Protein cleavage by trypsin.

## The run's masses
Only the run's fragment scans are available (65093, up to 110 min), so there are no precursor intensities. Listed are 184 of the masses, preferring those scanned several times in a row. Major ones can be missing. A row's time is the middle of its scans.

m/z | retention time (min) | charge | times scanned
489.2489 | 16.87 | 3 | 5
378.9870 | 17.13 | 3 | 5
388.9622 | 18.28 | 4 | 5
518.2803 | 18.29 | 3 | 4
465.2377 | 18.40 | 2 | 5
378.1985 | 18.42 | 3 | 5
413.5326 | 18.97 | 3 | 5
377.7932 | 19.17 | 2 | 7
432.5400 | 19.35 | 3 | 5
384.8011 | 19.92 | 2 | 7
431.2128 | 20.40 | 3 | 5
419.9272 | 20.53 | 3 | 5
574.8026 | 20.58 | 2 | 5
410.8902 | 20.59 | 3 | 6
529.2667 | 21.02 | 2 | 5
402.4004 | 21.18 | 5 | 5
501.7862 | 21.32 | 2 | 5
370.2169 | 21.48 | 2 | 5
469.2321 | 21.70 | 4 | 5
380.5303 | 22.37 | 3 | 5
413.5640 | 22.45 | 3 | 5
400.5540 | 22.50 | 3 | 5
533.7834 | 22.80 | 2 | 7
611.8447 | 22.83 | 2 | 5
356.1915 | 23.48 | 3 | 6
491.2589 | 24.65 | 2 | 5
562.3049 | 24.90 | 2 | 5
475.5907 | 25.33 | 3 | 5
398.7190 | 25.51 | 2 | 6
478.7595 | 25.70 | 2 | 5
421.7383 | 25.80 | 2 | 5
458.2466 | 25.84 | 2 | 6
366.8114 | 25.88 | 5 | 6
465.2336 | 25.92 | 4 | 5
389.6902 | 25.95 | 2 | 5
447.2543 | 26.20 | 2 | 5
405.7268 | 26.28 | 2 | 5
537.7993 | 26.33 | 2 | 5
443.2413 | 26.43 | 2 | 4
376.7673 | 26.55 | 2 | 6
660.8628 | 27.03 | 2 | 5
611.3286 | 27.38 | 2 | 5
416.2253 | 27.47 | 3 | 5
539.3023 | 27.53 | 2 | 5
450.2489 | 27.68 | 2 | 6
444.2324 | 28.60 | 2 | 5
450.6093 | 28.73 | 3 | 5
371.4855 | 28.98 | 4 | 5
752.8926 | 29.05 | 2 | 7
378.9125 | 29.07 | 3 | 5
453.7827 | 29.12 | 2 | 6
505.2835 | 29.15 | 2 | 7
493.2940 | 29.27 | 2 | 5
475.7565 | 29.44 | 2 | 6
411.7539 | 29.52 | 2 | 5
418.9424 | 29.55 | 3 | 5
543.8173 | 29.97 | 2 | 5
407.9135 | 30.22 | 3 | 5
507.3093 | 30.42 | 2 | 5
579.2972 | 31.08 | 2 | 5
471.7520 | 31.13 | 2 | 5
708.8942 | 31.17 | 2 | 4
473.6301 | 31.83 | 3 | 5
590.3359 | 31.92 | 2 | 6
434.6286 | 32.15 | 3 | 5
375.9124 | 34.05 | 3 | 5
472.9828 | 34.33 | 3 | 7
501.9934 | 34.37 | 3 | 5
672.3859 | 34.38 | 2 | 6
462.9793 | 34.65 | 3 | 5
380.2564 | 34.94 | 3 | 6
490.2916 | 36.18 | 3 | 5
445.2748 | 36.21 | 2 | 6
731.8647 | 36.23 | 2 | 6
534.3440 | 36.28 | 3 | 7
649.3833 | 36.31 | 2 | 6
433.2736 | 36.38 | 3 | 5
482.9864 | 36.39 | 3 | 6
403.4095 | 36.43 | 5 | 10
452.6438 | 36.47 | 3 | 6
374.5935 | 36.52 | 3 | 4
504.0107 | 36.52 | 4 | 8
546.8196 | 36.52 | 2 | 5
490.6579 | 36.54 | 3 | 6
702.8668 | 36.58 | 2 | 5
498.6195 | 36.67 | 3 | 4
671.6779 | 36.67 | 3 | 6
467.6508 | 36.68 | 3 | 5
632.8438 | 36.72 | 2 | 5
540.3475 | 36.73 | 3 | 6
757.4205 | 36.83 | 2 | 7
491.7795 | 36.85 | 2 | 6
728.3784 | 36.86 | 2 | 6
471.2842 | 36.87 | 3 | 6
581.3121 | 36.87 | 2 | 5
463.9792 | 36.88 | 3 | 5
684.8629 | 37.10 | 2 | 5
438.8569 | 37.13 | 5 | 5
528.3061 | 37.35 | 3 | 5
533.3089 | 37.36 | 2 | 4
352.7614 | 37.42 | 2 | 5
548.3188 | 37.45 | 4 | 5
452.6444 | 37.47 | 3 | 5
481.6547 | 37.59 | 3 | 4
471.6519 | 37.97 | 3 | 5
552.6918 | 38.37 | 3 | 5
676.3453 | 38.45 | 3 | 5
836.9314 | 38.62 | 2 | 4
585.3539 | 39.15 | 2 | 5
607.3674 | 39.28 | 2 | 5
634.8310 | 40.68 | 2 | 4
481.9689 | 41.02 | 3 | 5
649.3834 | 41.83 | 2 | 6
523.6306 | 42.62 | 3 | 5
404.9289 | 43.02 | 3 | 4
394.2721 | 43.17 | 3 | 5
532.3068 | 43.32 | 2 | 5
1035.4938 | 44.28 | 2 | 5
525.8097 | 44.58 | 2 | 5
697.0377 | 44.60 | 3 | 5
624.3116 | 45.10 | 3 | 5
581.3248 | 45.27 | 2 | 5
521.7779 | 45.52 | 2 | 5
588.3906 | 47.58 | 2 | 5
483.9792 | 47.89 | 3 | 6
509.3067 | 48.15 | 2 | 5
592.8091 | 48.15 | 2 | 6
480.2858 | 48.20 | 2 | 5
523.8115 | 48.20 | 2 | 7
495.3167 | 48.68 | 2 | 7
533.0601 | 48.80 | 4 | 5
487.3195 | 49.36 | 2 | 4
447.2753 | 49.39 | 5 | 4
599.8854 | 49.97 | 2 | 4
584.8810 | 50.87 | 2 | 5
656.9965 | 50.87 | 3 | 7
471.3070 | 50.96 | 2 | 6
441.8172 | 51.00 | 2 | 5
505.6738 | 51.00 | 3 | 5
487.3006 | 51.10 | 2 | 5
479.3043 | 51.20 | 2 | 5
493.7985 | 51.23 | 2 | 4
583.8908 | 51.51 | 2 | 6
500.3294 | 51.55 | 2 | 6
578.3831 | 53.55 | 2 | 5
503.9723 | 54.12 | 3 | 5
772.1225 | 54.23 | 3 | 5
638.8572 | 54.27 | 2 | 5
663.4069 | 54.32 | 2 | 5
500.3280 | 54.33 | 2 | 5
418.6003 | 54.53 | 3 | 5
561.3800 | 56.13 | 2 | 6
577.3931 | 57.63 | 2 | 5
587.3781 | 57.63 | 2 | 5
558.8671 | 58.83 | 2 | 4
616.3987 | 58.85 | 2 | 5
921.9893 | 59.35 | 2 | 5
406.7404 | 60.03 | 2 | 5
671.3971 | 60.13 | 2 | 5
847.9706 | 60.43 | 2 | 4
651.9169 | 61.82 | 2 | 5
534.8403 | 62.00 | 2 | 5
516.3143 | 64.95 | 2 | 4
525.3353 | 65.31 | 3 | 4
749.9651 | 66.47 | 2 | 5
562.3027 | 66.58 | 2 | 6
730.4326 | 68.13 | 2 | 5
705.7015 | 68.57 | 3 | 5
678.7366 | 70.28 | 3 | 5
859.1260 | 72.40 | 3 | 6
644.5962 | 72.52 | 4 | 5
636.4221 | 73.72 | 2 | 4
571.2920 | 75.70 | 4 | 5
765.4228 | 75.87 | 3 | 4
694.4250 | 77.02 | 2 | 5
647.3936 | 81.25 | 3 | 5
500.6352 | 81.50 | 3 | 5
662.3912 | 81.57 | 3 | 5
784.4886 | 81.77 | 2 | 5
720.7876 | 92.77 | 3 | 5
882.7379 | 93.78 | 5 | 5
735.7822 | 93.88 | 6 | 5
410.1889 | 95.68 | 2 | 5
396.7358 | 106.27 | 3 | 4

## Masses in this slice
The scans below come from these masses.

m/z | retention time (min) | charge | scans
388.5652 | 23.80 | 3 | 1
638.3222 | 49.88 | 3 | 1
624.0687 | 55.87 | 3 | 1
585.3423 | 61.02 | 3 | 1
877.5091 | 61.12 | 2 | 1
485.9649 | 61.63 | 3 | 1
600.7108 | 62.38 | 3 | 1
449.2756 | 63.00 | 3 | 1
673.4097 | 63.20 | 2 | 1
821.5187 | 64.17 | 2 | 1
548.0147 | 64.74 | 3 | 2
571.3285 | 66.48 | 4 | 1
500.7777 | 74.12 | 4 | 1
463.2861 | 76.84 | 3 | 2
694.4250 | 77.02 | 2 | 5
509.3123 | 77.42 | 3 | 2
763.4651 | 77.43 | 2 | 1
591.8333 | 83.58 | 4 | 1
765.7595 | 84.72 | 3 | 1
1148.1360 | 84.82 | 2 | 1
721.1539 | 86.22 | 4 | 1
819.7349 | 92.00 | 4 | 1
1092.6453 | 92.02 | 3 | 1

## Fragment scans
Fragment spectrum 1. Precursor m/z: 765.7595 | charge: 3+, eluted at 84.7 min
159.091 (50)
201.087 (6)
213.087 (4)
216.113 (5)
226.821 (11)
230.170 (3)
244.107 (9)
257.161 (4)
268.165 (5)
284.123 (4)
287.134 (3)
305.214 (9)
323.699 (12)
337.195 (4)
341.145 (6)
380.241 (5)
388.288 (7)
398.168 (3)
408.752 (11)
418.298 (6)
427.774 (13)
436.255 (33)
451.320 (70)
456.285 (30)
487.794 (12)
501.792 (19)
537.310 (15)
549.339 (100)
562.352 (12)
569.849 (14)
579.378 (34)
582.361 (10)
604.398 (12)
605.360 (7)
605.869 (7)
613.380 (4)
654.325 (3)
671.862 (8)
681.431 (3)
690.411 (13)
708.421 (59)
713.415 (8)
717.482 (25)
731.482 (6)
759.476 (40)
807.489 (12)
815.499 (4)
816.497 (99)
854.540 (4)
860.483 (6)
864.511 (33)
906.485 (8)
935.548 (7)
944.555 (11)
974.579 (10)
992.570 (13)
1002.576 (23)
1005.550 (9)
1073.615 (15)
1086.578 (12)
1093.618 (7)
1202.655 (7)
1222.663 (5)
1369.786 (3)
Peak identities:
m/z 159.091: imm(W)
m/z 201.087: internal AE
m/z 216.113: internal GW-28
m/z 244.107: internal GW
m/z 268.165: internal PLG
m/z 287.134: internal TGAG
m/z 305.214: cleaved tag
m/z 436.255: b1
m/z 451.320: y1
m/z 549.339: b2
m/z 562.352: y2-17
m/z 579.378: y2
m/z 654.325: internal PLGWAE
m/z 690.411: y3-18
m/z 708.421: y3
m/z 731.482: a4
m/z 759.476: b4
m/z 807.489: y4
m/z 816.497: b5
m/z 864.511: y5
m/z 935.548: y6
m/z 974.579: a6
m/z 992.570: y7
m/z 1002.576: b6
m/z 1073.615: b7
m/z 1093.618: y8
m/z 1202.655: b8
m/z 1222.663: y9
Assignment: (+304.21)-MIPLGWAETGAGVEQK(+304.21)
P(correct): 99%

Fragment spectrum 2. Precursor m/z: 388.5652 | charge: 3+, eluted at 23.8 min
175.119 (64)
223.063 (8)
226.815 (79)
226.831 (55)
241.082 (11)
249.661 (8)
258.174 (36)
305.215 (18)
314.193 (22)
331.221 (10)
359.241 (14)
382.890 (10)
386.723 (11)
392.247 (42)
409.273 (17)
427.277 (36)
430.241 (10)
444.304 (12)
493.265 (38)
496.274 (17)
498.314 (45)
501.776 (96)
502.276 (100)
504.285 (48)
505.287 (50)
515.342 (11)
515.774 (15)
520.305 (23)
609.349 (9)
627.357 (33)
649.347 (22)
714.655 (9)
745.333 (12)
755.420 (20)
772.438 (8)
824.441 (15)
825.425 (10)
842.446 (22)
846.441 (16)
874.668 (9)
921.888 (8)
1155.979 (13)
Peak identities:
m/z 175.119: y1
m/z 249.661: y4-17(2+)
m/z 258.174: y4(2+)
m/z 305.215: cleaved tag
m/z 314.193: y2-17
m/z 331.221: y2
m/z 382.890: precursor-17(3+)
m/z 386.723: y6(2+)
m/z 392.247: b1
m/z 427.277: y3-17
m/z 444.304: y3
m/z 498.314: y4-17
m/z 515.342: y4
m/z 520.305: b2
m/z 627.357: y5-17
m/z 649.347: b3
m/z 755.420: y6-17
m/z 772.438: y6
Assignment: (+304.21)-SQEAIRR
P(correct): 99%

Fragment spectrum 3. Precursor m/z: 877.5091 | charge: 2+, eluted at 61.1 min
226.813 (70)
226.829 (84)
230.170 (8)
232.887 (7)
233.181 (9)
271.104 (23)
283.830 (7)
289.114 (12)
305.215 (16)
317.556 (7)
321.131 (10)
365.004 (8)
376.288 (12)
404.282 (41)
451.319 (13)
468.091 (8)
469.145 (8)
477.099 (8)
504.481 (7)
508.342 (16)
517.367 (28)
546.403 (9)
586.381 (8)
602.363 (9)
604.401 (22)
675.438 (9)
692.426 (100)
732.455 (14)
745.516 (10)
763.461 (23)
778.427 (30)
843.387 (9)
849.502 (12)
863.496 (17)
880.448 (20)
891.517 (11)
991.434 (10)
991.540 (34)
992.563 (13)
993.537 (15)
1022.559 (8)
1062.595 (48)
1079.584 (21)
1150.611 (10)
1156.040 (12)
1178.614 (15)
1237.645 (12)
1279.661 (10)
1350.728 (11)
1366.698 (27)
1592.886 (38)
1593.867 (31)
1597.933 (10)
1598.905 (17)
Peak identities:
m/z 305.215: cleaved tag
m/z 376.288: a1
m/z 404.282: b1
m/z 451.319: y1
m/z 508.342: y2
m/z 517.367: b2
m/z 586.381: b3-18
m/z 604.401: b3
m/z 675.438: b4
m/z 692.426: y4
m/z 732.455: b5
m/z 763.461: y5
m/z 863.496: b6
m/z 891.517: y6
m/z 991.540: b7
m/z 1022.559: y7
m/z 1062.595: b8
m/z 1079.584: y8
m/z 1150.611: y9
m/z 1237.645: y10
m/z 1350.728: y11
Assignment: (+304.21)-VLSAGMQAPSGK(+304.21)
P(correct): 99%

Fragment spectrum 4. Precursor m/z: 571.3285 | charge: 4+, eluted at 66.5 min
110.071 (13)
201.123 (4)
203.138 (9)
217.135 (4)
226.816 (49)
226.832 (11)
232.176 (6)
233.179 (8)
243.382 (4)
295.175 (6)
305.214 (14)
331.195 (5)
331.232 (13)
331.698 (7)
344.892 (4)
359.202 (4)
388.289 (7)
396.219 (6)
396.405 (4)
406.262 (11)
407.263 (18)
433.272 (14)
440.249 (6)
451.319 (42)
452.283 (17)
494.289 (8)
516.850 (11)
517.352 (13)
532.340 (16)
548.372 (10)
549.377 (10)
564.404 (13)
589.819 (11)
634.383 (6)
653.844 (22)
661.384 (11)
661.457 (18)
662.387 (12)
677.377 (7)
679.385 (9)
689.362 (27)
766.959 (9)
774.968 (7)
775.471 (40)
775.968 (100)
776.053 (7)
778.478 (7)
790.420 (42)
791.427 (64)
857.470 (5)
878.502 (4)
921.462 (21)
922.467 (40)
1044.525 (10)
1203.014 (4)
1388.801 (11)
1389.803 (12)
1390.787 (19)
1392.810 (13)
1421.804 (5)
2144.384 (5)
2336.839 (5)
Peak identities:
m/z 110.071: imm(H)
m/z 305.214: cleaved tag
m/z 331.232: y3(2+)
m/z 451.319: y1
m/z 564.404: y2
m/z 589.819: b7(2+)
m/z 634.383: b3
m/z 653.844: b8(2+)
m/z 661.457: y3
m/z 689.362: b9(2+)
m/z 878.502: b5
Assignment: SNK(+304.21)PFHYQAPFPLK(+304.21)
P(correct): 99%

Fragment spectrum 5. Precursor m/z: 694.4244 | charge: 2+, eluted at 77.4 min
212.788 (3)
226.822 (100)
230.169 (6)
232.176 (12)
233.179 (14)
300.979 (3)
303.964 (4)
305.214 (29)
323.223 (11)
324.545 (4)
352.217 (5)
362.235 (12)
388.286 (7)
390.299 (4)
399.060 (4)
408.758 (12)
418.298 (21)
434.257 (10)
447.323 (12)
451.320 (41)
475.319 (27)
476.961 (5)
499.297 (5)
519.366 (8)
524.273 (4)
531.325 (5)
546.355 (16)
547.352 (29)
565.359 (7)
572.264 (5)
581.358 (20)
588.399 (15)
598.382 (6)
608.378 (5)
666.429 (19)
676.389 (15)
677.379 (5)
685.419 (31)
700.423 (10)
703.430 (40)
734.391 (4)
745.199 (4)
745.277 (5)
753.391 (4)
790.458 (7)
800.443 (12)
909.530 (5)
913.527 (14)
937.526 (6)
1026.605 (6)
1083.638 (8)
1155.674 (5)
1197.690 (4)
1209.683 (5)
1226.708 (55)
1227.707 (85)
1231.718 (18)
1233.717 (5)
Peak identities:
m/z 305.214: cleaved tag
m/z 362.235: b1
m/z 447.323: a2
m/z 451.320: y1
m/z 475.319: b2
m/z 581.358: y2-17
m/z 588.399: b3
m/z 598.382: y2
m/z 685.419: y3
m/z 703.430: b4
m/z 790.458: b5
m/z 800.443: y4
m/z 909.530: a6
m/z 913.527: y5
m/z 937.526: b6
m/z 1026.605: y6
Assignment: (+304.21)-GILDSFK(+304.21)
P(correct): 99%

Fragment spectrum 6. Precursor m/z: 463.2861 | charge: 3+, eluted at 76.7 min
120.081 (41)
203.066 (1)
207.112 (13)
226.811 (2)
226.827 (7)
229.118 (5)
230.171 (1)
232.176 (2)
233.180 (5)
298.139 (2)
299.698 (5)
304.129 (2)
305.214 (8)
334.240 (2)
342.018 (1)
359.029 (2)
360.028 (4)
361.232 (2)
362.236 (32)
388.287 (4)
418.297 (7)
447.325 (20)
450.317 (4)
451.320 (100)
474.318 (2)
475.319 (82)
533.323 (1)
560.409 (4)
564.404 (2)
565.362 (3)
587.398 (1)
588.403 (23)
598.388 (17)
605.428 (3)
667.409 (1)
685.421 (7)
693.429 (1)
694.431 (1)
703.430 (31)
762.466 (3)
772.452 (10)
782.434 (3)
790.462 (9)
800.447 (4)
Same neutral mass as scan 5, at another charge. The peaks in common include scan 5's b2, b3, b4, b5, y1, y2, y3 and y4.
Peak identities:
m/z 120.081: imm(F)
m/z 203.066: internal DS
m/z 229.118: internal LD
m/z 299.698: y2(2+)
m/z 305.214: cleaved tag
m/z 334.240: a1
m/z 362.236: b1
m/z 447.325: a2
m/z 451.320: y1
m/z 475.319: b2
m/z 560.409: a3
m/z 588.403: b3
m/z 598.388: y2
m/z 667.409: y3-18
m/z 685.421: y3
m/z 703.430: b4
m/z 762.466: a5
m/z 772.452: b5-18
m/z 782.434: y4-18
m/z 790.462: b5
m/z 800.447: y4
Assignment: (+304.21)-GILDSFK(+304.21)
P(correct): 99%

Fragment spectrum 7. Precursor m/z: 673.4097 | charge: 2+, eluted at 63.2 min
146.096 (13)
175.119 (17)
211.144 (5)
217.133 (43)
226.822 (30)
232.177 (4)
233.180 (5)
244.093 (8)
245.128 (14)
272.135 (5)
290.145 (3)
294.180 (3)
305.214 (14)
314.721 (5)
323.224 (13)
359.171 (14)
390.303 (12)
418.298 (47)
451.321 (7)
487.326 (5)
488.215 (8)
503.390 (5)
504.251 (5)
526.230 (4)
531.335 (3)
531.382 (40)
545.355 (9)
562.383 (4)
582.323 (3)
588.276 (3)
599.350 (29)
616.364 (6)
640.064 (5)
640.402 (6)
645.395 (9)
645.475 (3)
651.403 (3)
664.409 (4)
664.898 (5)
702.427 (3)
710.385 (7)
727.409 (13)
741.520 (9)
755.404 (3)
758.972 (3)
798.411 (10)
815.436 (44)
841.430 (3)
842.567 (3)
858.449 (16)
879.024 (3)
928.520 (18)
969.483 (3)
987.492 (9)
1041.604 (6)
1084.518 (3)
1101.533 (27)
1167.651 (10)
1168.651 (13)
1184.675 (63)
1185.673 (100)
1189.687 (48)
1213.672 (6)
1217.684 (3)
Peak identities:
m/z 175.119: y1
m/z 272.135: y2-17
m/z 305.214: cleaved tag
m/z 390.303: a1
m/z 418.298: b1
m/z 503.390: a2
m/z 504.251: y4
m/z 531.382: b2
m/z 588.276: y5-17
m/z 664.409: precursor-18(2+)
m/z 664.898: precursor-17(2+)
m/z 741.520: b4
m/z 798.411: y7-17
m/z 815.436: y7
m/z 842.567: b5
m/z 928.520: y8
Assignment: (+304.21)-LIPITSQNR
P(correct): 95%

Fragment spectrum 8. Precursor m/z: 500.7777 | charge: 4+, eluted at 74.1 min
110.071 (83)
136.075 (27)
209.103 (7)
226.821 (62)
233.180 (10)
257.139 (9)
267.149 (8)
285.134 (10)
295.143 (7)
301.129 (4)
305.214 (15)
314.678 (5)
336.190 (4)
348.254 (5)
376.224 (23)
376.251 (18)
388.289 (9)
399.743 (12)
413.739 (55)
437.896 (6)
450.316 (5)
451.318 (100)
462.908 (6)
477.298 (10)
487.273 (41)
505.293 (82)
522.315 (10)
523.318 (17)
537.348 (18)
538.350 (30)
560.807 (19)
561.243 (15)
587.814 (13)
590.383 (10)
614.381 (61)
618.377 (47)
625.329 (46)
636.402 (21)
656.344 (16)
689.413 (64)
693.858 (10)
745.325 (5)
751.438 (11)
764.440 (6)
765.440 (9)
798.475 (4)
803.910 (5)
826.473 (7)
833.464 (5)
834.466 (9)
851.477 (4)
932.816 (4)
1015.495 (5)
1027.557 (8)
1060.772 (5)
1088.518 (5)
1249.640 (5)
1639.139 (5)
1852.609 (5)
Peak identities:
m/z 110.071: imm(H)
m/z 136.075: imm(Y)
m/z 209.103: internal AH
m/z 257.139: internal HF-28
m/z 267.149: internal FF-28
m/z 285.134: internal HF
m/z 295.143: internal FF
m/z 301.129: internal HY
m/z 305.214: cleaved tag
m/z 348.254: a1
m/z 376.224: y3(2+)
m/z 376.251: b1
m/z 413.739: b5(2+)
m/z 437.896: y7(3+)
m/z 451.318: y1
m/z 462.908: b9(3+)
m/z 477.298: a2
m/z 487.273: b6(2+)
m/z 505.293: b2
m/z 560.807: b7(2+)
m/z 561.243: internal HFFE
m/z 587.814: y6(2+)
m/z 590.383: a3
m/z 614.381: y2
m/z 618.377: b3
m/z 625.329: b8(2+)
m/z 656.344: y7(2+)
m/z 689.413: b4
m/z 693.858: b9(2+)
m/z 751.438: y3
m/z 798.475: a5
m/z 826.473: b5
m/z 1027.557: y5
m/z 1249.640: b8
Assignment: (+304.21)-AQ(+0.98)IAHFFEHYK(+304.21)
P(correct): 99%

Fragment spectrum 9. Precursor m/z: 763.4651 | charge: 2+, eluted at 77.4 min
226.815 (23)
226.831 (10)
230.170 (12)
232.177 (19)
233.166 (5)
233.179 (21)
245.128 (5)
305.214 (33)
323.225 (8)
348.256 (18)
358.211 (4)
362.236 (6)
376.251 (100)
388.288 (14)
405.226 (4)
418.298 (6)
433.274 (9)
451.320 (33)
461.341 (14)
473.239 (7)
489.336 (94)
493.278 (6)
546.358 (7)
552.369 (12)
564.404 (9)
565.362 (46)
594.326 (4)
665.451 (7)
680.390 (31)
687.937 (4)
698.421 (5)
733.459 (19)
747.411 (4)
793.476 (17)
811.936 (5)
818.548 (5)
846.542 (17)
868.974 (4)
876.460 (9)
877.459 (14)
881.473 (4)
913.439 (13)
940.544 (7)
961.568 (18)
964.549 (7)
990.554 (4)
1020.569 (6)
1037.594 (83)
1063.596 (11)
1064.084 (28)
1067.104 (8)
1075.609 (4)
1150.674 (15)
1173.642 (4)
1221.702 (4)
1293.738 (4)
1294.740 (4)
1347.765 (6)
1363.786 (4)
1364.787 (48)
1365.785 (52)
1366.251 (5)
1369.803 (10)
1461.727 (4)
Peak identities:
m/z 245.128: internal PF
m/z 305.214: cleaved tag
m/z 348.256: a1
m/z 358.211: internal LPF
m/z 376.251: b1
m/z 451.320: y1
m/z 461.341: a2
m/z 473.239: internal PFID
m/z 489.336: b2
m/z 565.362: y2
m/z 680.390: y3
m/z 733.459: b4
m/z 793.476: y4
m/z 818.548: a5
m/z 846.542: b5
m/z 940.544: y5
m/z 961.568: b6
m/z 1020.569: y6-17
m/z 1037.594: y6
m/z 1075.609: b7
m/z 1150.674: y7
Assignment: (+304.21)-ALPFIDNK(+304.21)
P(correct): 99%

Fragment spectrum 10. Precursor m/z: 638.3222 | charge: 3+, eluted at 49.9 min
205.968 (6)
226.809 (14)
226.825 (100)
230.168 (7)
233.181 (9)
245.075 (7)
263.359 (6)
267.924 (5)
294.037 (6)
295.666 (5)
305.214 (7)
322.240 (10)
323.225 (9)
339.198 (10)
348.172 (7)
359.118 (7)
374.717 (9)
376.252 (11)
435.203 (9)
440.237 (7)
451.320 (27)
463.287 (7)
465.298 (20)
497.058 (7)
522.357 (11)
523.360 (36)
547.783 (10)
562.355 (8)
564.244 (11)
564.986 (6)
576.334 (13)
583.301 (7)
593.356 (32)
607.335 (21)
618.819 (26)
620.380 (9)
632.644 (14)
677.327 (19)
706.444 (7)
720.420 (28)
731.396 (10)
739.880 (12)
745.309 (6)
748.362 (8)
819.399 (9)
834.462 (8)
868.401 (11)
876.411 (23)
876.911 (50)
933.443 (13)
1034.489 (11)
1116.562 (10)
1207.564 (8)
Peak identities:
m/z 305.214: cleaved tag
m/z 339.198: b3(2+)
m/z 374.717: b4(2+)
m/z 435.203: y3
m/z 440.237: b5(2+)
m/z 547.783: b7(2+)
m/z 564.244: y4
m/z 583.301: b8(2+)
m/z 618.819: b9(2+)
m/z 632.644: precursor-17(3+)
m/z 677.327: y5
m/z 731.396: b4-17
m/z 739.880: b11(2+)
m/z 748.362: y6
m/z 819.399: y7
m/z 933.443: y8
m/z 1034.489: y9
Assignment: (+304.21)-RSEAMTNAALEMER
P(correct): 99%

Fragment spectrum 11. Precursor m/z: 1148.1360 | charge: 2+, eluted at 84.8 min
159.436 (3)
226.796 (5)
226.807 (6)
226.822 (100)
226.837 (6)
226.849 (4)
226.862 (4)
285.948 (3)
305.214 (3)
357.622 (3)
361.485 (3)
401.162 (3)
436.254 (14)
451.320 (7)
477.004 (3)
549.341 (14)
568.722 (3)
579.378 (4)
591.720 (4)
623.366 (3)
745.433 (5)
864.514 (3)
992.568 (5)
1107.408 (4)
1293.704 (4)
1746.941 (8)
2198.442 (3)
Same neutral mass as scan 1, at another charge and at about the same time. The peaks in common include scan 1's b1, b2, y1, y2, y5 and y7.
Peak identities:
m/z 305.214: cleaved tag
m/z 436.254: b1
m/z 451.320: y1
m/z 549.341: b2
m/z 579.378: y2
m/z 864.514: y5
m/z 992.568: y7
m/z 1293.704: y10
m/z 1746.941: y14
Assignment: (+304.21)-MIPLGWAETGAGVEQK(+304.21)
P(correct): 90%

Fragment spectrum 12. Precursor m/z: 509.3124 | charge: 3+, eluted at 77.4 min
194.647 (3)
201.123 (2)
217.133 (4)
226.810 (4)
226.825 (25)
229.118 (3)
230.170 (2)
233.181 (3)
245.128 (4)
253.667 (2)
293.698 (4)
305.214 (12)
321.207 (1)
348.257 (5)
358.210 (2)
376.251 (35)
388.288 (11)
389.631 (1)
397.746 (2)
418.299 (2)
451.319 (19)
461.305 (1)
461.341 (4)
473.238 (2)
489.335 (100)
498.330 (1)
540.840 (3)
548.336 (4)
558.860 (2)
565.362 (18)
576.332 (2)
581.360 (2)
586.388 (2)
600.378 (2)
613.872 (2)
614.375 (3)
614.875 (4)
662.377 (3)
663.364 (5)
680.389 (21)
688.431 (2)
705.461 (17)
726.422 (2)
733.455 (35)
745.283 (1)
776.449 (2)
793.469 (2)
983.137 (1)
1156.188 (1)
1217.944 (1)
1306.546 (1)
Same neutral mass as scan 9, at another charge and at about the same time. The peaks in common include scan 9's b1, b2, b4, y1, y2, y3 and y4.
Peak identities:
m/z 201.123: internal ID-28
m/z 217.133: internal PF-28
m/z 229.118: internal ID
m/z 245.128: internal PF
m/z 305.214: cleaved tag
m/z 348.257: a1
m/z 358.210: internal LPF
m/z 376.251: b1
m/z 451.319: y1
m/z 461.341: a2
m/z 473.238: internal PFID
m/z 489.335: b2
m/z 548.336: y2-17
m/z 565.362: y2
m/z 586.388: b3
m/z 662.377: y3-18
m/z 663.364: y3-17
m/z 680.389: y3
m/z 705.461: a4
m/z 733.455: b4
m/z 776.449: y4-17
m/z 793.469: y4
Assignment: (+304.21)-ALPFIDNK(+304.21)
P(correct): 98%

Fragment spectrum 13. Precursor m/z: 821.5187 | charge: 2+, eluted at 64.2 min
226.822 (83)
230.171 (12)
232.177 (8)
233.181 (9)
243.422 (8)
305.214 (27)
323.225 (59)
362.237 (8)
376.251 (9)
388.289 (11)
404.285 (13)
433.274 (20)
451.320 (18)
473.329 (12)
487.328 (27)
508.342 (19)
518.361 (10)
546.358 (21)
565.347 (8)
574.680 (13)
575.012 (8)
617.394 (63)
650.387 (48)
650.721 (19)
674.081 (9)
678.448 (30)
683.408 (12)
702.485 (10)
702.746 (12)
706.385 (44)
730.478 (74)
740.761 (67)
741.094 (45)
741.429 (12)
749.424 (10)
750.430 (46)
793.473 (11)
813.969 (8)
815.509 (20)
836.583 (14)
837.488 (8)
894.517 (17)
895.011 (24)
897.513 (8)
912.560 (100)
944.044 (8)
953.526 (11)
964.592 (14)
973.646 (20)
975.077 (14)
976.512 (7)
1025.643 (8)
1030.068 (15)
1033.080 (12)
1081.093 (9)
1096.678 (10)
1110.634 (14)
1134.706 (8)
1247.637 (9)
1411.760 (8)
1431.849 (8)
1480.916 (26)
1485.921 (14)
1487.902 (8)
Peak identities:
m/z 305.214: cleaved tag
m/z 362.237: b1
m/z 433.274: b2
m/z 451.320: y1
m/z 508.342: y2
m/z 518.361: a3
m/z 546.358: b3
m/z 617.394: b4
m/z 678.448: y4
m/z 702.485: a5
m/z 730.478: b5
m/z 815.509: y5
m/z 912.560: y6
m/z 964.592: b7
m/z 1025.643: y7
m/z 1096.678: y8
m/z 1134.706: b9
Assignment: (+304.21)-GAIALPHGLGK(+304.21)
P(correct): 99%

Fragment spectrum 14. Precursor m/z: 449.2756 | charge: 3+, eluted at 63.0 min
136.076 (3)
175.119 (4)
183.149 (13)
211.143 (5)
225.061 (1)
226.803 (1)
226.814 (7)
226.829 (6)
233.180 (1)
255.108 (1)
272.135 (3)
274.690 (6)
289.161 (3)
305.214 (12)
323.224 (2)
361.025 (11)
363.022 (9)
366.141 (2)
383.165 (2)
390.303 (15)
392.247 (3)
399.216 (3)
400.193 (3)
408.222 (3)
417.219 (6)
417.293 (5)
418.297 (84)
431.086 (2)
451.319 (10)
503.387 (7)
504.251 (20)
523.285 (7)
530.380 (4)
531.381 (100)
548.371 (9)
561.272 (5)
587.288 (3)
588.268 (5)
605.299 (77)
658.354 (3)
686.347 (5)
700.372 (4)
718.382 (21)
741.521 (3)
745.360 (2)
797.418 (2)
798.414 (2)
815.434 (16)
Same neutral mass as scan 7, in a different charge state and at about the same time. The peaks in common include that scan's b1, b2, b4, y1, y4 and y7.
Peak identities:
m/z 175.119: y1
m/z 183.149: internal IP-28
m/z 211.143: internal IP
m/z 272.135: y2-17
m/z 289.161: y2
m/z 305.214: cleaved tag
m/z 390.303: a1
m/z 399.216: y7-18(2+)
m/z 400.193: y3-17
m/z 408.222: y7(2+)
m/z 417.219: y3
m/z 418.297: b1
m/z 503.387: a2
m/z 504.251: y4
m/z 531.381: b2
m/z 587.288: y5-18
m/z 588.268: y5-17
m/z 605.299: y5
m/z 700.372: y6-18
m/z 718.382: y6
m/z 741.521: b4
m/z 797.418: y7-18
m/z 798.414: y7-17
m/z 815.434: y7
Assignment: (+304.21)-LIPITSQNR
P(correct): 99%

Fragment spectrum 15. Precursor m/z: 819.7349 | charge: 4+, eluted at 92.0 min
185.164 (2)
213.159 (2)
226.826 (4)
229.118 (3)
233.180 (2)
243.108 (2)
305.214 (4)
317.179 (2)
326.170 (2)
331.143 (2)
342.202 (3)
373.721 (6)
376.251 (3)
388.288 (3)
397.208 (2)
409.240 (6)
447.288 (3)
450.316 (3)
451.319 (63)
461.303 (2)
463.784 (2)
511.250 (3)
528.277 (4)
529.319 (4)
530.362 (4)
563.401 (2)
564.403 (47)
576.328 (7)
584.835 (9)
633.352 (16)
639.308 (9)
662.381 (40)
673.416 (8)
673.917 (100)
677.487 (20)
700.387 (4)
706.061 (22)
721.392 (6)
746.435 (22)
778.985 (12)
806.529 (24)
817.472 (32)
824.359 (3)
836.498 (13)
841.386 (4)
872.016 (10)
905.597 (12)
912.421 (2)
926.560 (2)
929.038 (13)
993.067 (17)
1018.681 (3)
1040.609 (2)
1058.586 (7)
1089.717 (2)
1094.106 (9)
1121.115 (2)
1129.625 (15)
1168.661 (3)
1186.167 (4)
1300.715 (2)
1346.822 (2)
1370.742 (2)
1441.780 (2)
Peak identities:
m/z 185.164: internal LV-28
m/z 213.159: internal LV
m/z 229.118: internal LD
m/z 243.108: internal NQ
m/z 305.214: cleaved tag
m/z 326.170: internal PLD
m/z 331.143: internal QMA
m/z 342.202: internal LVE
m/z 376.251: b1
m/z 397.208: internal PLDA
m/z 447.288: b2
m/z 451.319: y1
m/z 511.250: internal PLDAN
m/z 530.362: internal PK(+304.21)
m/z 564.403: y2
m/z 576.328: b3
m/z 633.352: b4
m/z 639.308: internal PLDANQ
m/z 673.917: b8(2+)
m/z 677.487: y3
m/z 746.435: b5
m/z 778.985: b10(2+)
m/z 806.529: y4
m/z 817.472: b6
m/z 836.498: b11(2+)
m/z 872.016: b12(2+)
m/z 905.597: y5
m/z 926.560: internal PK(+304.21)PLDA
m/z 929.038: b13(2+)
m/z 993.067: b14(2+)
m/z 1018.681: y6
m/z 1058.586: b15(2+)
m/z 1089.717: y7
m/z 1094.106: b16(2+)
m/z 1121.115: b17-17(2+)
m/z 1129.625: b17(2+)
m/z 1186.167: b18(2+)
m/z 1346.822: b8
Assignment: (+304.21)-AAEGIAPK(+304.21)PLDANQMAALVELLK(+304.21)
P(correct): 99%

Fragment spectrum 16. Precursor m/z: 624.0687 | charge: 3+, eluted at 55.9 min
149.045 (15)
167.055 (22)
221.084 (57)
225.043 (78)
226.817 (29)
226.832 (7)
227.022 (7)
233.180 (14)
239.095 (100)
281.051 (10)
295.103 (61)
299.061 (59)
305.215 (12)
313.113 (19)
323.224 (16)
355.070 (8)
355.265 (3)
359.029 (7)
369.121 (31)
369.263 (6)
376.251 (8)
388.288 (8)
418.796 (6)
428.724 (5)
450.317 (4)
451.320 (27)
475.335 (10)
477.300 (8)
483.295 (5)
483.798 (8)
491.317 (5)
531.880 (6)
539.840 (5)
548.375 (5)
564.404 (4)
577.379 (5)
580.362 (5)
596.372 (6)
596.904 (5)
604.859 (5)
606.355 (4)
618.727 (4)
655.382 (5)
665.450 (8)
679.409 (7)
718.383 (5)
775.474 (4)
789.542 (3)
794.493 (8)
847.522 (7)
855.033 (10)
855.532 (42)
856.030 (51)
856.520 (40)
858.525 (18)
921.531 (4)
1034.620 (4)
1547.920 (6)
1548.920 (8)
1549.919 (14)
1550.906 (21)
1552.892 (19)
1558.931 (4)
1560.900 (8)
Peak identities:
m/z 305.215: cleaved tag
m/z 369.263: b1(2+)
m/z 418.796: b2(2+)
m/z 451.320: y1
m/z 475.335: b3(2+)
m/z 531.880: b4(2+)
m/z 679.409: y3
m/z 921.531: y5
m/z 1034.620: y6
Assignment: (+304.21)-K(+304.21)VLLENNK(+304.21)
P(correct): 90%

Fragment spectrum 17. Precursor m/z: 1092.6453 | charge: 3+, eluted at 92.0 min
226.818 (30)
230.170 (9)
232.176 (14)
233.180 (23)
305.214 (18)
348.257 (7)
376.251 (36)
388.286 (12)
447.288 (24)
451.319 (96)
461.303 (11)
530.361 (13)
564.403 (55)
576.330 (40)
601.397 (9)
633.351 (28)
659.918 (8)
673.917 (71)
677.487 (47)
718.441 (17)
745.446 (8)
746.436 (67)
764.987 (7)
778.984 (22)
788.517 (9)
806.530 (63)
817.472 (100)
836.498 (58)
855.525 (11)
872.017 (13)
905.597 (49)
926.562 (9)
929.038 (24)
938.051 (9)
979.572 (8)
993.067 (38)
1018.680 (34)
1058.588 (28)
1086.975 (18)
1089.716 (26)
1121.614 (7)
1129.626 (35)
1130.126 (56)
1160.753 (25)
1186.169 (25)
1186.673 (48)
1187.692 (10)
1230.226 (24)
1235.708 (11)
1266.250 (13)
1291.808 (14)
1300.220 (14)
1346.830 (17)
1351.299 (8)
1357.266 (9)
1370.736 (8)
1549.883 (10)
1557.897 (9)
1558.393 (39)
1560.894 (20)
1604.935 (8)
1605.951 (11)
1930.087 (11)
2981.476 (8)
Same neutral mass as scan 15, at another charge and at about the same time. Shared peaks include scan 15's b18(2+), y1, y2, y3, y4, y5, y6 and y7.
Peak identities:
m/z 305.214: cleaved tag
m/z 348.257: a1
m/z 376.251: b1
m/z 447.288: b2
m/z 451.319: y1
m/z 530.361: internal PK(+304.21)
m/z 564.403: y2
m/z 576.330: b3
m/z 601.397: internal APK(+304.21)
m/z 633.351: b4
m/z 673.917: b8(2+)
m/z 677.487: y3
m/z 718.441: a5
m/z 746.436: b5
m/z 778.984: b10(2+)
m/z 788.517: y4-18
m/z 806.530: y4
m/z 817.472: b6
m/z 836.498: b11(2+)
m/z 855.525: internal PK(+304.21)PLD
m/z 872.017: b12(2+)
m/z 905.597: y5
m/z 926.562: internal PK(+304.21)PLDA
m/z 929.038: b13(2+)
m/z 993.067: b14(2+)
m/z 1018.680: y6
m/z 1058.588: b15(2+)
m/z 1086.975: precursor-17(3+)
m/z 1089.716: y7
m/z 1129.626: b17(2+)
m/z 1130.126: b17(2+) 13C
m/z 1160.753: y8
m/z 1186.169: b18(2+)
m/z 1186.673: b18(2+) 13C
m/z 1230.226: y17(2+)
m/z 1235.708: b19(2+)
m/z 1300.220: b20(2+)
m/z 1346.830: b8
m/z 1604.935: y12
m/z 1605.951: y12 13C
m/z 1930.087: y15
Assignment: (+304.21)-AAEGIAPK(+304.21)PLDANQMAALVELLK(+304.21)
P(correct): 99%

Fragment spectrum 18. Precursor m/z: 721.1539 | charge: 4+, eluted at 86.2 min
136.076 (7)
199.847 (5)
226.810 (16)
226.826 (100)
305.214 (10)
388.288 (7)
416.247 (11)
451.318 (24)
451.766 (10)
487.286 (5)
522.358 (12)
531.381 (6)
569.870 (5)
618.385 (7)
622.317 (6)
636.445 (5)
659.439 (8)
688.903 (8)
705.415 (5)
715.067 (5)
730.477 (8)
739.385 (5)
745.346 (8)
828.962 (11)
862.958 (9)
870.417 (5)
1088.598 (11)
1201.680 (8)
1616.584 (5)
Peak identities: none
Assignment: no reliable match

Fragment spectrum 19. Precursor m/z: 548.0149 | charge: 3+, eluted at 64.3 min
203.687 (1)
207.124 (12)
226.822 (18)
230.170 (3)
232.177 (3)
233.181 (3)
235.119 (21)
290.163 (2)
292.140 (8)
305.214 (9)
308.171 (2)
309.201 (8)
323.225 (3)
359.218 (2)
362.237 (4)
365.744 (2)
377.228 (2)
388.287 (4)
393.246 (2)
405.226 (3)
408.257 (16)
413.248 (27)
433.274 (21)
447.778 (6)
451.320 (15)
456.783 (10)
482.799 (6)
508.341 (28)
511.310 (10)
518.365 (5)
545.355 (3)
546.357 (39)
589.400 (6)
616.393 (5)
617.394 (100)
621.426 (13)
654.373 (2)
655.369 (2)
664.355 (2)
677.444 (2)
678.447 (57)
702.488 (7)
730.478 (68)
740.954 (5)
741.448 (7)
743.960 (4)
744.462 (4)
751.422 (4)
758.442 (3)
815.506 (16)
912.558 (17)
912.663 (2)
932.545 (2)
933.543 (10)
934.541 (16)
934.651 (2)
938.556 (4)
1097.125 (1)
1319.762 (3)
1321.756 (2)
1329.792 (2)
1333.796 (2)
Same neutral mass as scan 13, in a different charge state and at about the same time. Shared peaks include that scan's b3, b4, b5, y1, y2, y4, y5 and y6.
Peak identities:
m/z 207.124: internal PH-28
m/z 235.119: internal PH
m/z 292.140: internal PHG
m/z 305.214: cleaved tag
m/z 308.171: internal HGL
m/z 362.237: b1
m/z 405.226: internal LPHG
m/z 408.257: y5(2+)
m/z 433.274: b2
m/z 451.320: y1
m/z 456.783: y6(2+)
m/z 482.799: b7(2+)
m/z 508.341: y2
m/z 511.310: b8(2+)
m/z 518.365: a3
m/z 546.357: b3
m/z 589.400: a4
m/z 617.394: b4
m/z 621.426: y3
m/z 678.447: y4
m/z 702.488: a5
m/z 730.478: b5
m/z 815.506: y5
m/z 912.558: y6
Assignment: (+304.21)-GAIALPHGLGK(+304.21)
P(correct): 99%

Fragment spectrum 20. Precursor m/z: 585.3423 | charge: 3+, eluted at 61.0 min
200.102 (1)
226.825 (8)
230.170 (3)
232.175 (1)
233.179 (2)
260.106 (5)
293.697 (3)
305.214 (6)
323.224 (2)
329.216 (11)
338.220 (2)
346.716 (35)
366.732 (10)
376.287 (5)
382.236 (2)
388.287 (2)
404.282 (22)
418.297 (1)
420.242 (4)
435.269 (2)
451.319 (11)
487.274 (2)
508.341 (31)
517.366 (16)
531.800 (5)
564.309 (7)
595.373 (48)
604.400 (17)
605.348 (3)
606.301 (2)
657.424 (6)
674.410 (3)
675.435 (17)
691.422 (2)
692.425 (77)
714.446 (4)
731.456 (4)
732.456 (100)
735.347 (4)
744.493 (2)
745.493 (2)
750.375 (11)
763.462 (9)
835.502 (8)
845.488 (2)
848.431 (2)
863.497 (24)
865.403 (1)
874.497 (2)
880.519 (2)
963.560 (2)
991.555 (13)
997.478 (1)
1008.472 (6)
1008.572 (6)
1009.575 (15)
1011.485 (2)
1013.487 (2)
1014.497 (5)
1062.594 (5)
The same neutral mass as scan 3, in a different charge state and at about the same time. The peaks in common include scan 3's b5, b6, b7, b8, y1, y2, y4 and y5.
Peak identities:
m/z 200.102: internal QA
m/z 260.106: internal MQ
m/z 305.214: cleaved tag
m/z 346.716: y4(2+)
m/z 376.287: a1
m/z 382.236: y5(2+)
m/z 404.282: b1
m/z 451.319: y1
m/z 508.341: y2
m/z 517.366: b2
m/z 595.373: y3
m/z 604.400: b3
m/z 657.424: b4-18
m/z 674.410: y4-18
m/z 675.435: b4
m/z 692.425: y4
m/z 714.446: b5-18
m/z 732.456: b5
m/z 763.462: y5
m/z 835.502: a6
m/z 845.488: b6-18
m/z 863.497: b6
m/z 874.497: y6-17
m/z 963.560: a7
m/z 991.555: b7
m/z 1062.594: b8
Assignment: (+304.21)-VLSAGMQAPSGK(+304.21)
P(correct): 99%

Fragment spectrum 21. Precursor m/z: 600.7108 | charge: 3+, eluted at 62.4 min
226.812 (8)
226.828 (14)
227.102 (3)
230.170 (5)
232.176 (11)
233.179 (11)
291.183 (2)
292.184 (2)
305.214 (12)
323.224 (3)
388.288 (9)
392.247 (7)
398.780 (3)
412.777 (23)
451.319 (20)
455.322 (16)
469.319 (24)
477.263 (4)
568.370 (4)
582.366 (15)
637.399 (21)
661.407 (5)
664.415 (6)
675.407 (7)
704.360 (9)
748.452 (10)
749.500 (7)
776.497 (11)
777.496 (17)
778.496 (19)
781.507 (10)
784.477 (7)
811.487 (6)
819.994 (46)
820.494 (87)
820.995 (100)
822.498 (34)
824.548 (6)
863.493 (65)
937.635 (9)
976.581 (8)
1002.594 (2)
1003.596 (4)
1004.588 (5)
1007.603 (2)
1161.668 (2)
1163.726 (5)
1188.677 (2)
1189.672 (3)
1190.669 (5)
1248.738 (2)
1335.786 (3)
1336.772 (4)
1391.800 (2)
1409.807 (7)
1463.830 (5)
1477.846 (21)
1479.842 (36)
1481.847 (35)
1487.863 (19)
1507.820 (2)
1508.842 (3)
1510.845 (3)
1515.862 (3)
Peak identities:
m/z 305.214: cleaved tag
m/z 392.247: b1
m/z 412.777: b2(2+)
m/z 451.319: y1
m/z 469.319: b3(2+)
m/z 582.366: b5(2+)
m/z 637.399: y2
m/z 675.407: b6(2+)
m/z 824.548: b2
m/z 863.493: y4
m/z 937.635: b3
m/z 976.581: y5
m/z 1163.726: b5
Assignment: (+304.21)-SK(+304.21)LPEWK(+304.21)
P(correct): 98%

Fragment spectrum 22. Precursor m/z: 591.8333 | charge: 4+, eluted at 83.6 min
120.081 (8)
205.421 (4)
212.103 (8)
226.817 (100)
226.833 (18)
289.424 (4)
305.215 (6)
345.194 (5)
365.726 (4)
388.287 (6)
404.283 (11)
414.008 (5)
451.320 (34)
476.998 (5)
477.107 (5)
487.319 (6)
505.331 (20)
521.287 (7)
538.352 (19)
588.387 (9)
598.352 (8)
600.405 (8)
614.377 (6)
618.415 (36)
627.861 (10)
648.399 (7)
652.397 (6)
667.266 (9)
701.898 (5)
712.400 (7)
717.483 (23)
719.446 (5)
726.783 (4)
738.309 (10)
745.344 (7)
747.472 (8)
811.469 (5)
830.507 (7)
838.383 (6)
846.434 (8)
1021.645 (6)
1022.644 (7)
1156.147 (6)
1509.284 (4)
Peak identities:
m/z 305.215: cleaved tag
m/z 404.283: b1
m/z 451.320: y1
m/z 487.319: b2-18
m/z 505.331: b2
m/z 598.352: y2
m/z 600.405: b3-18
m/z 618.415: b3
m/z 648.399: y3-64
m/z 712.400: y3
m/z 717.483: b4
m/z 738.309: internal PNYYEA
m/z 747.472: y4-64
m/z 811.469: y4
Assignment: (+304.21)-VTLVPNYYEAVVNM(+15.99)K(+304.21)
P(correct): 99%

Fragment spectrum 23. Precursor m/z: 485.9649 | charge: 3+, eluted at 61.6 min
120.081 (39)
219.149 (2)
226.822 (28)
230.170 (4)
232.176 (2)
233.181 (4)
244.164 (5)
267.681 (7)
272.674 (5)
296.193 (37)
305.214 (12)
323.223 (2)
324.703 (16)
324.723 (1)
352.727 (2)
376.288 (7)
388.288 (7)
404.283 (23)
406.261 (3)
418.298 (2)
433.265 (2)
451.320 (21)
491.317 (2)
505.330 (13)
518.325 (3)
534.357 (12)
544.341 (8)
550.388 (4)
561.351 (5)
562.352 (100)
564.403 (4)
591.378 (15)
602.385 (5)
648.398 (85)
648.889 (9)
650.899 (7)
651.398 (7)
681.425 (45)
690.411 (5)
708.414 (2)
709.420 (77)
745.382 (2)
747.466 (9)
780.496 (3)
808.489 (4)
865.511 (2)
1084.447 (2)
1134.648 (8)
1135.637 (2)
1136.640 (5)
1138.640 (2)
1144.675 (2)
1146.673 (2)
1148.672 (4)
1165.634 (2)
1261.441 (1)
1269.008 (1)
Peak identities:
m/z 120.081: imm(F)
m/z 267.681: y2(2+)
m/z 296.193: y3(2+)
m/z 305.214: cleaved tag
m/z 324.703: y4(2+)
m/z 376.288: a1
m/z 404.283: b1
m/z 451.320: y1
m/z 505.330: b2
m/z 534.357: y2
m/z 544.341: b3-18
m/z 562.352: b3
m/z 591.378: y3
m/z 648.398: y4
m/z 681.425: a4
m/z 709.420: b4
m/z 747.466: y5
m/z 780.496: a5
m/z 808.489: b5
m/z 865.511: b6
Assignment: (+304.21)-VTGFVGGT(-18.01)K(+304.21)
P(correct): 90%

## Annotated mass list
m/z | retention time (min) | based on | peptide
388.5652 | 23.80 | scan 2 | (+304.21)-SQEAIRR
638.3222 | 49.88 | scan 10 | (+304.21)-RSEAMTNAALEMER
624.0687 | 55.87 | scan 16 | (+304.21)-K(+304.21)VLLENNK(+304.21)
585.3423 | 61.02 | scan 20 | (+304.21)-VLSAGMQAPSGK(+304.21)
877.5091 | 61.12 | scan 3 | (+304.21)-VLSAGMQAPSGK(+304.21)
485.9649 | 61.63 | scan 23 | (+304.21)-VTGFVGGT(-18.01)K(+304.21)
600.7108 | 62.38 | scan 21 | (+304.21)-SK(+304.21)LPEWK(+304.21)
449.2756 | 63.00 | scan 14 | (+304.21)-LIPITSQNR
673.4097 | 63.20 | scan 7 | (+304.21)-LIPITSQNR
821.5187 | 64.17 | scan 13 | (+304.21)-GAIALPHGLGK(+304.21)
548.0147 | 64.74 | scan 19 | (+304.21)-GAIALPHGLGK(+304.21)
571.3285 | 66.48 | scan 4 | SNK(+304.21)PFHYQAPFPLK(+304.21)
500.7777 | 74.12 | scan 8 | (+304.21)-AQ(+0.98)IAHFFEHYK(+304.21)
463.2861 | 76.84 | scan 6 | (+304.21)-GILDSFK(+304.21)
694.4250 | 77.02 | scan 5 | (+304.21)-GILDSFK(+304.21)
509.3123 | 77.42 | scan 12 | (+304.21)-ALPFIDNK(+304.21)
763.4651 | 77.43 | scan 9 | (+304.21)-ALPFIDNK(+304.21)
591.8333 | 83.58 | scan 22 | (+304.21)-VTLVPNYYEAVVNM(+15.99)K(+304.21)
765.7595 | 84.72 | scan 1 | (+304.21)-MIPLGWAETGAGVEQK(+304.21)
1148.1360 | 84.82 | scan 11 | (+304.21)-MIPLGWAETGAGVEQK(+304.21)
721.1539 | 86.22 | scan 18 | not assigned
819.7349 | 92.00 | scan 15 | (+304.21)-AAEGIAPK(+304.21)PLDANQMAALVELLK(+304.21)
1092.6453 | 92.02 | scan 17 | (+304.21)-AAEGIAPK(+304.21)PLDANQMAALVELLK(+304.21)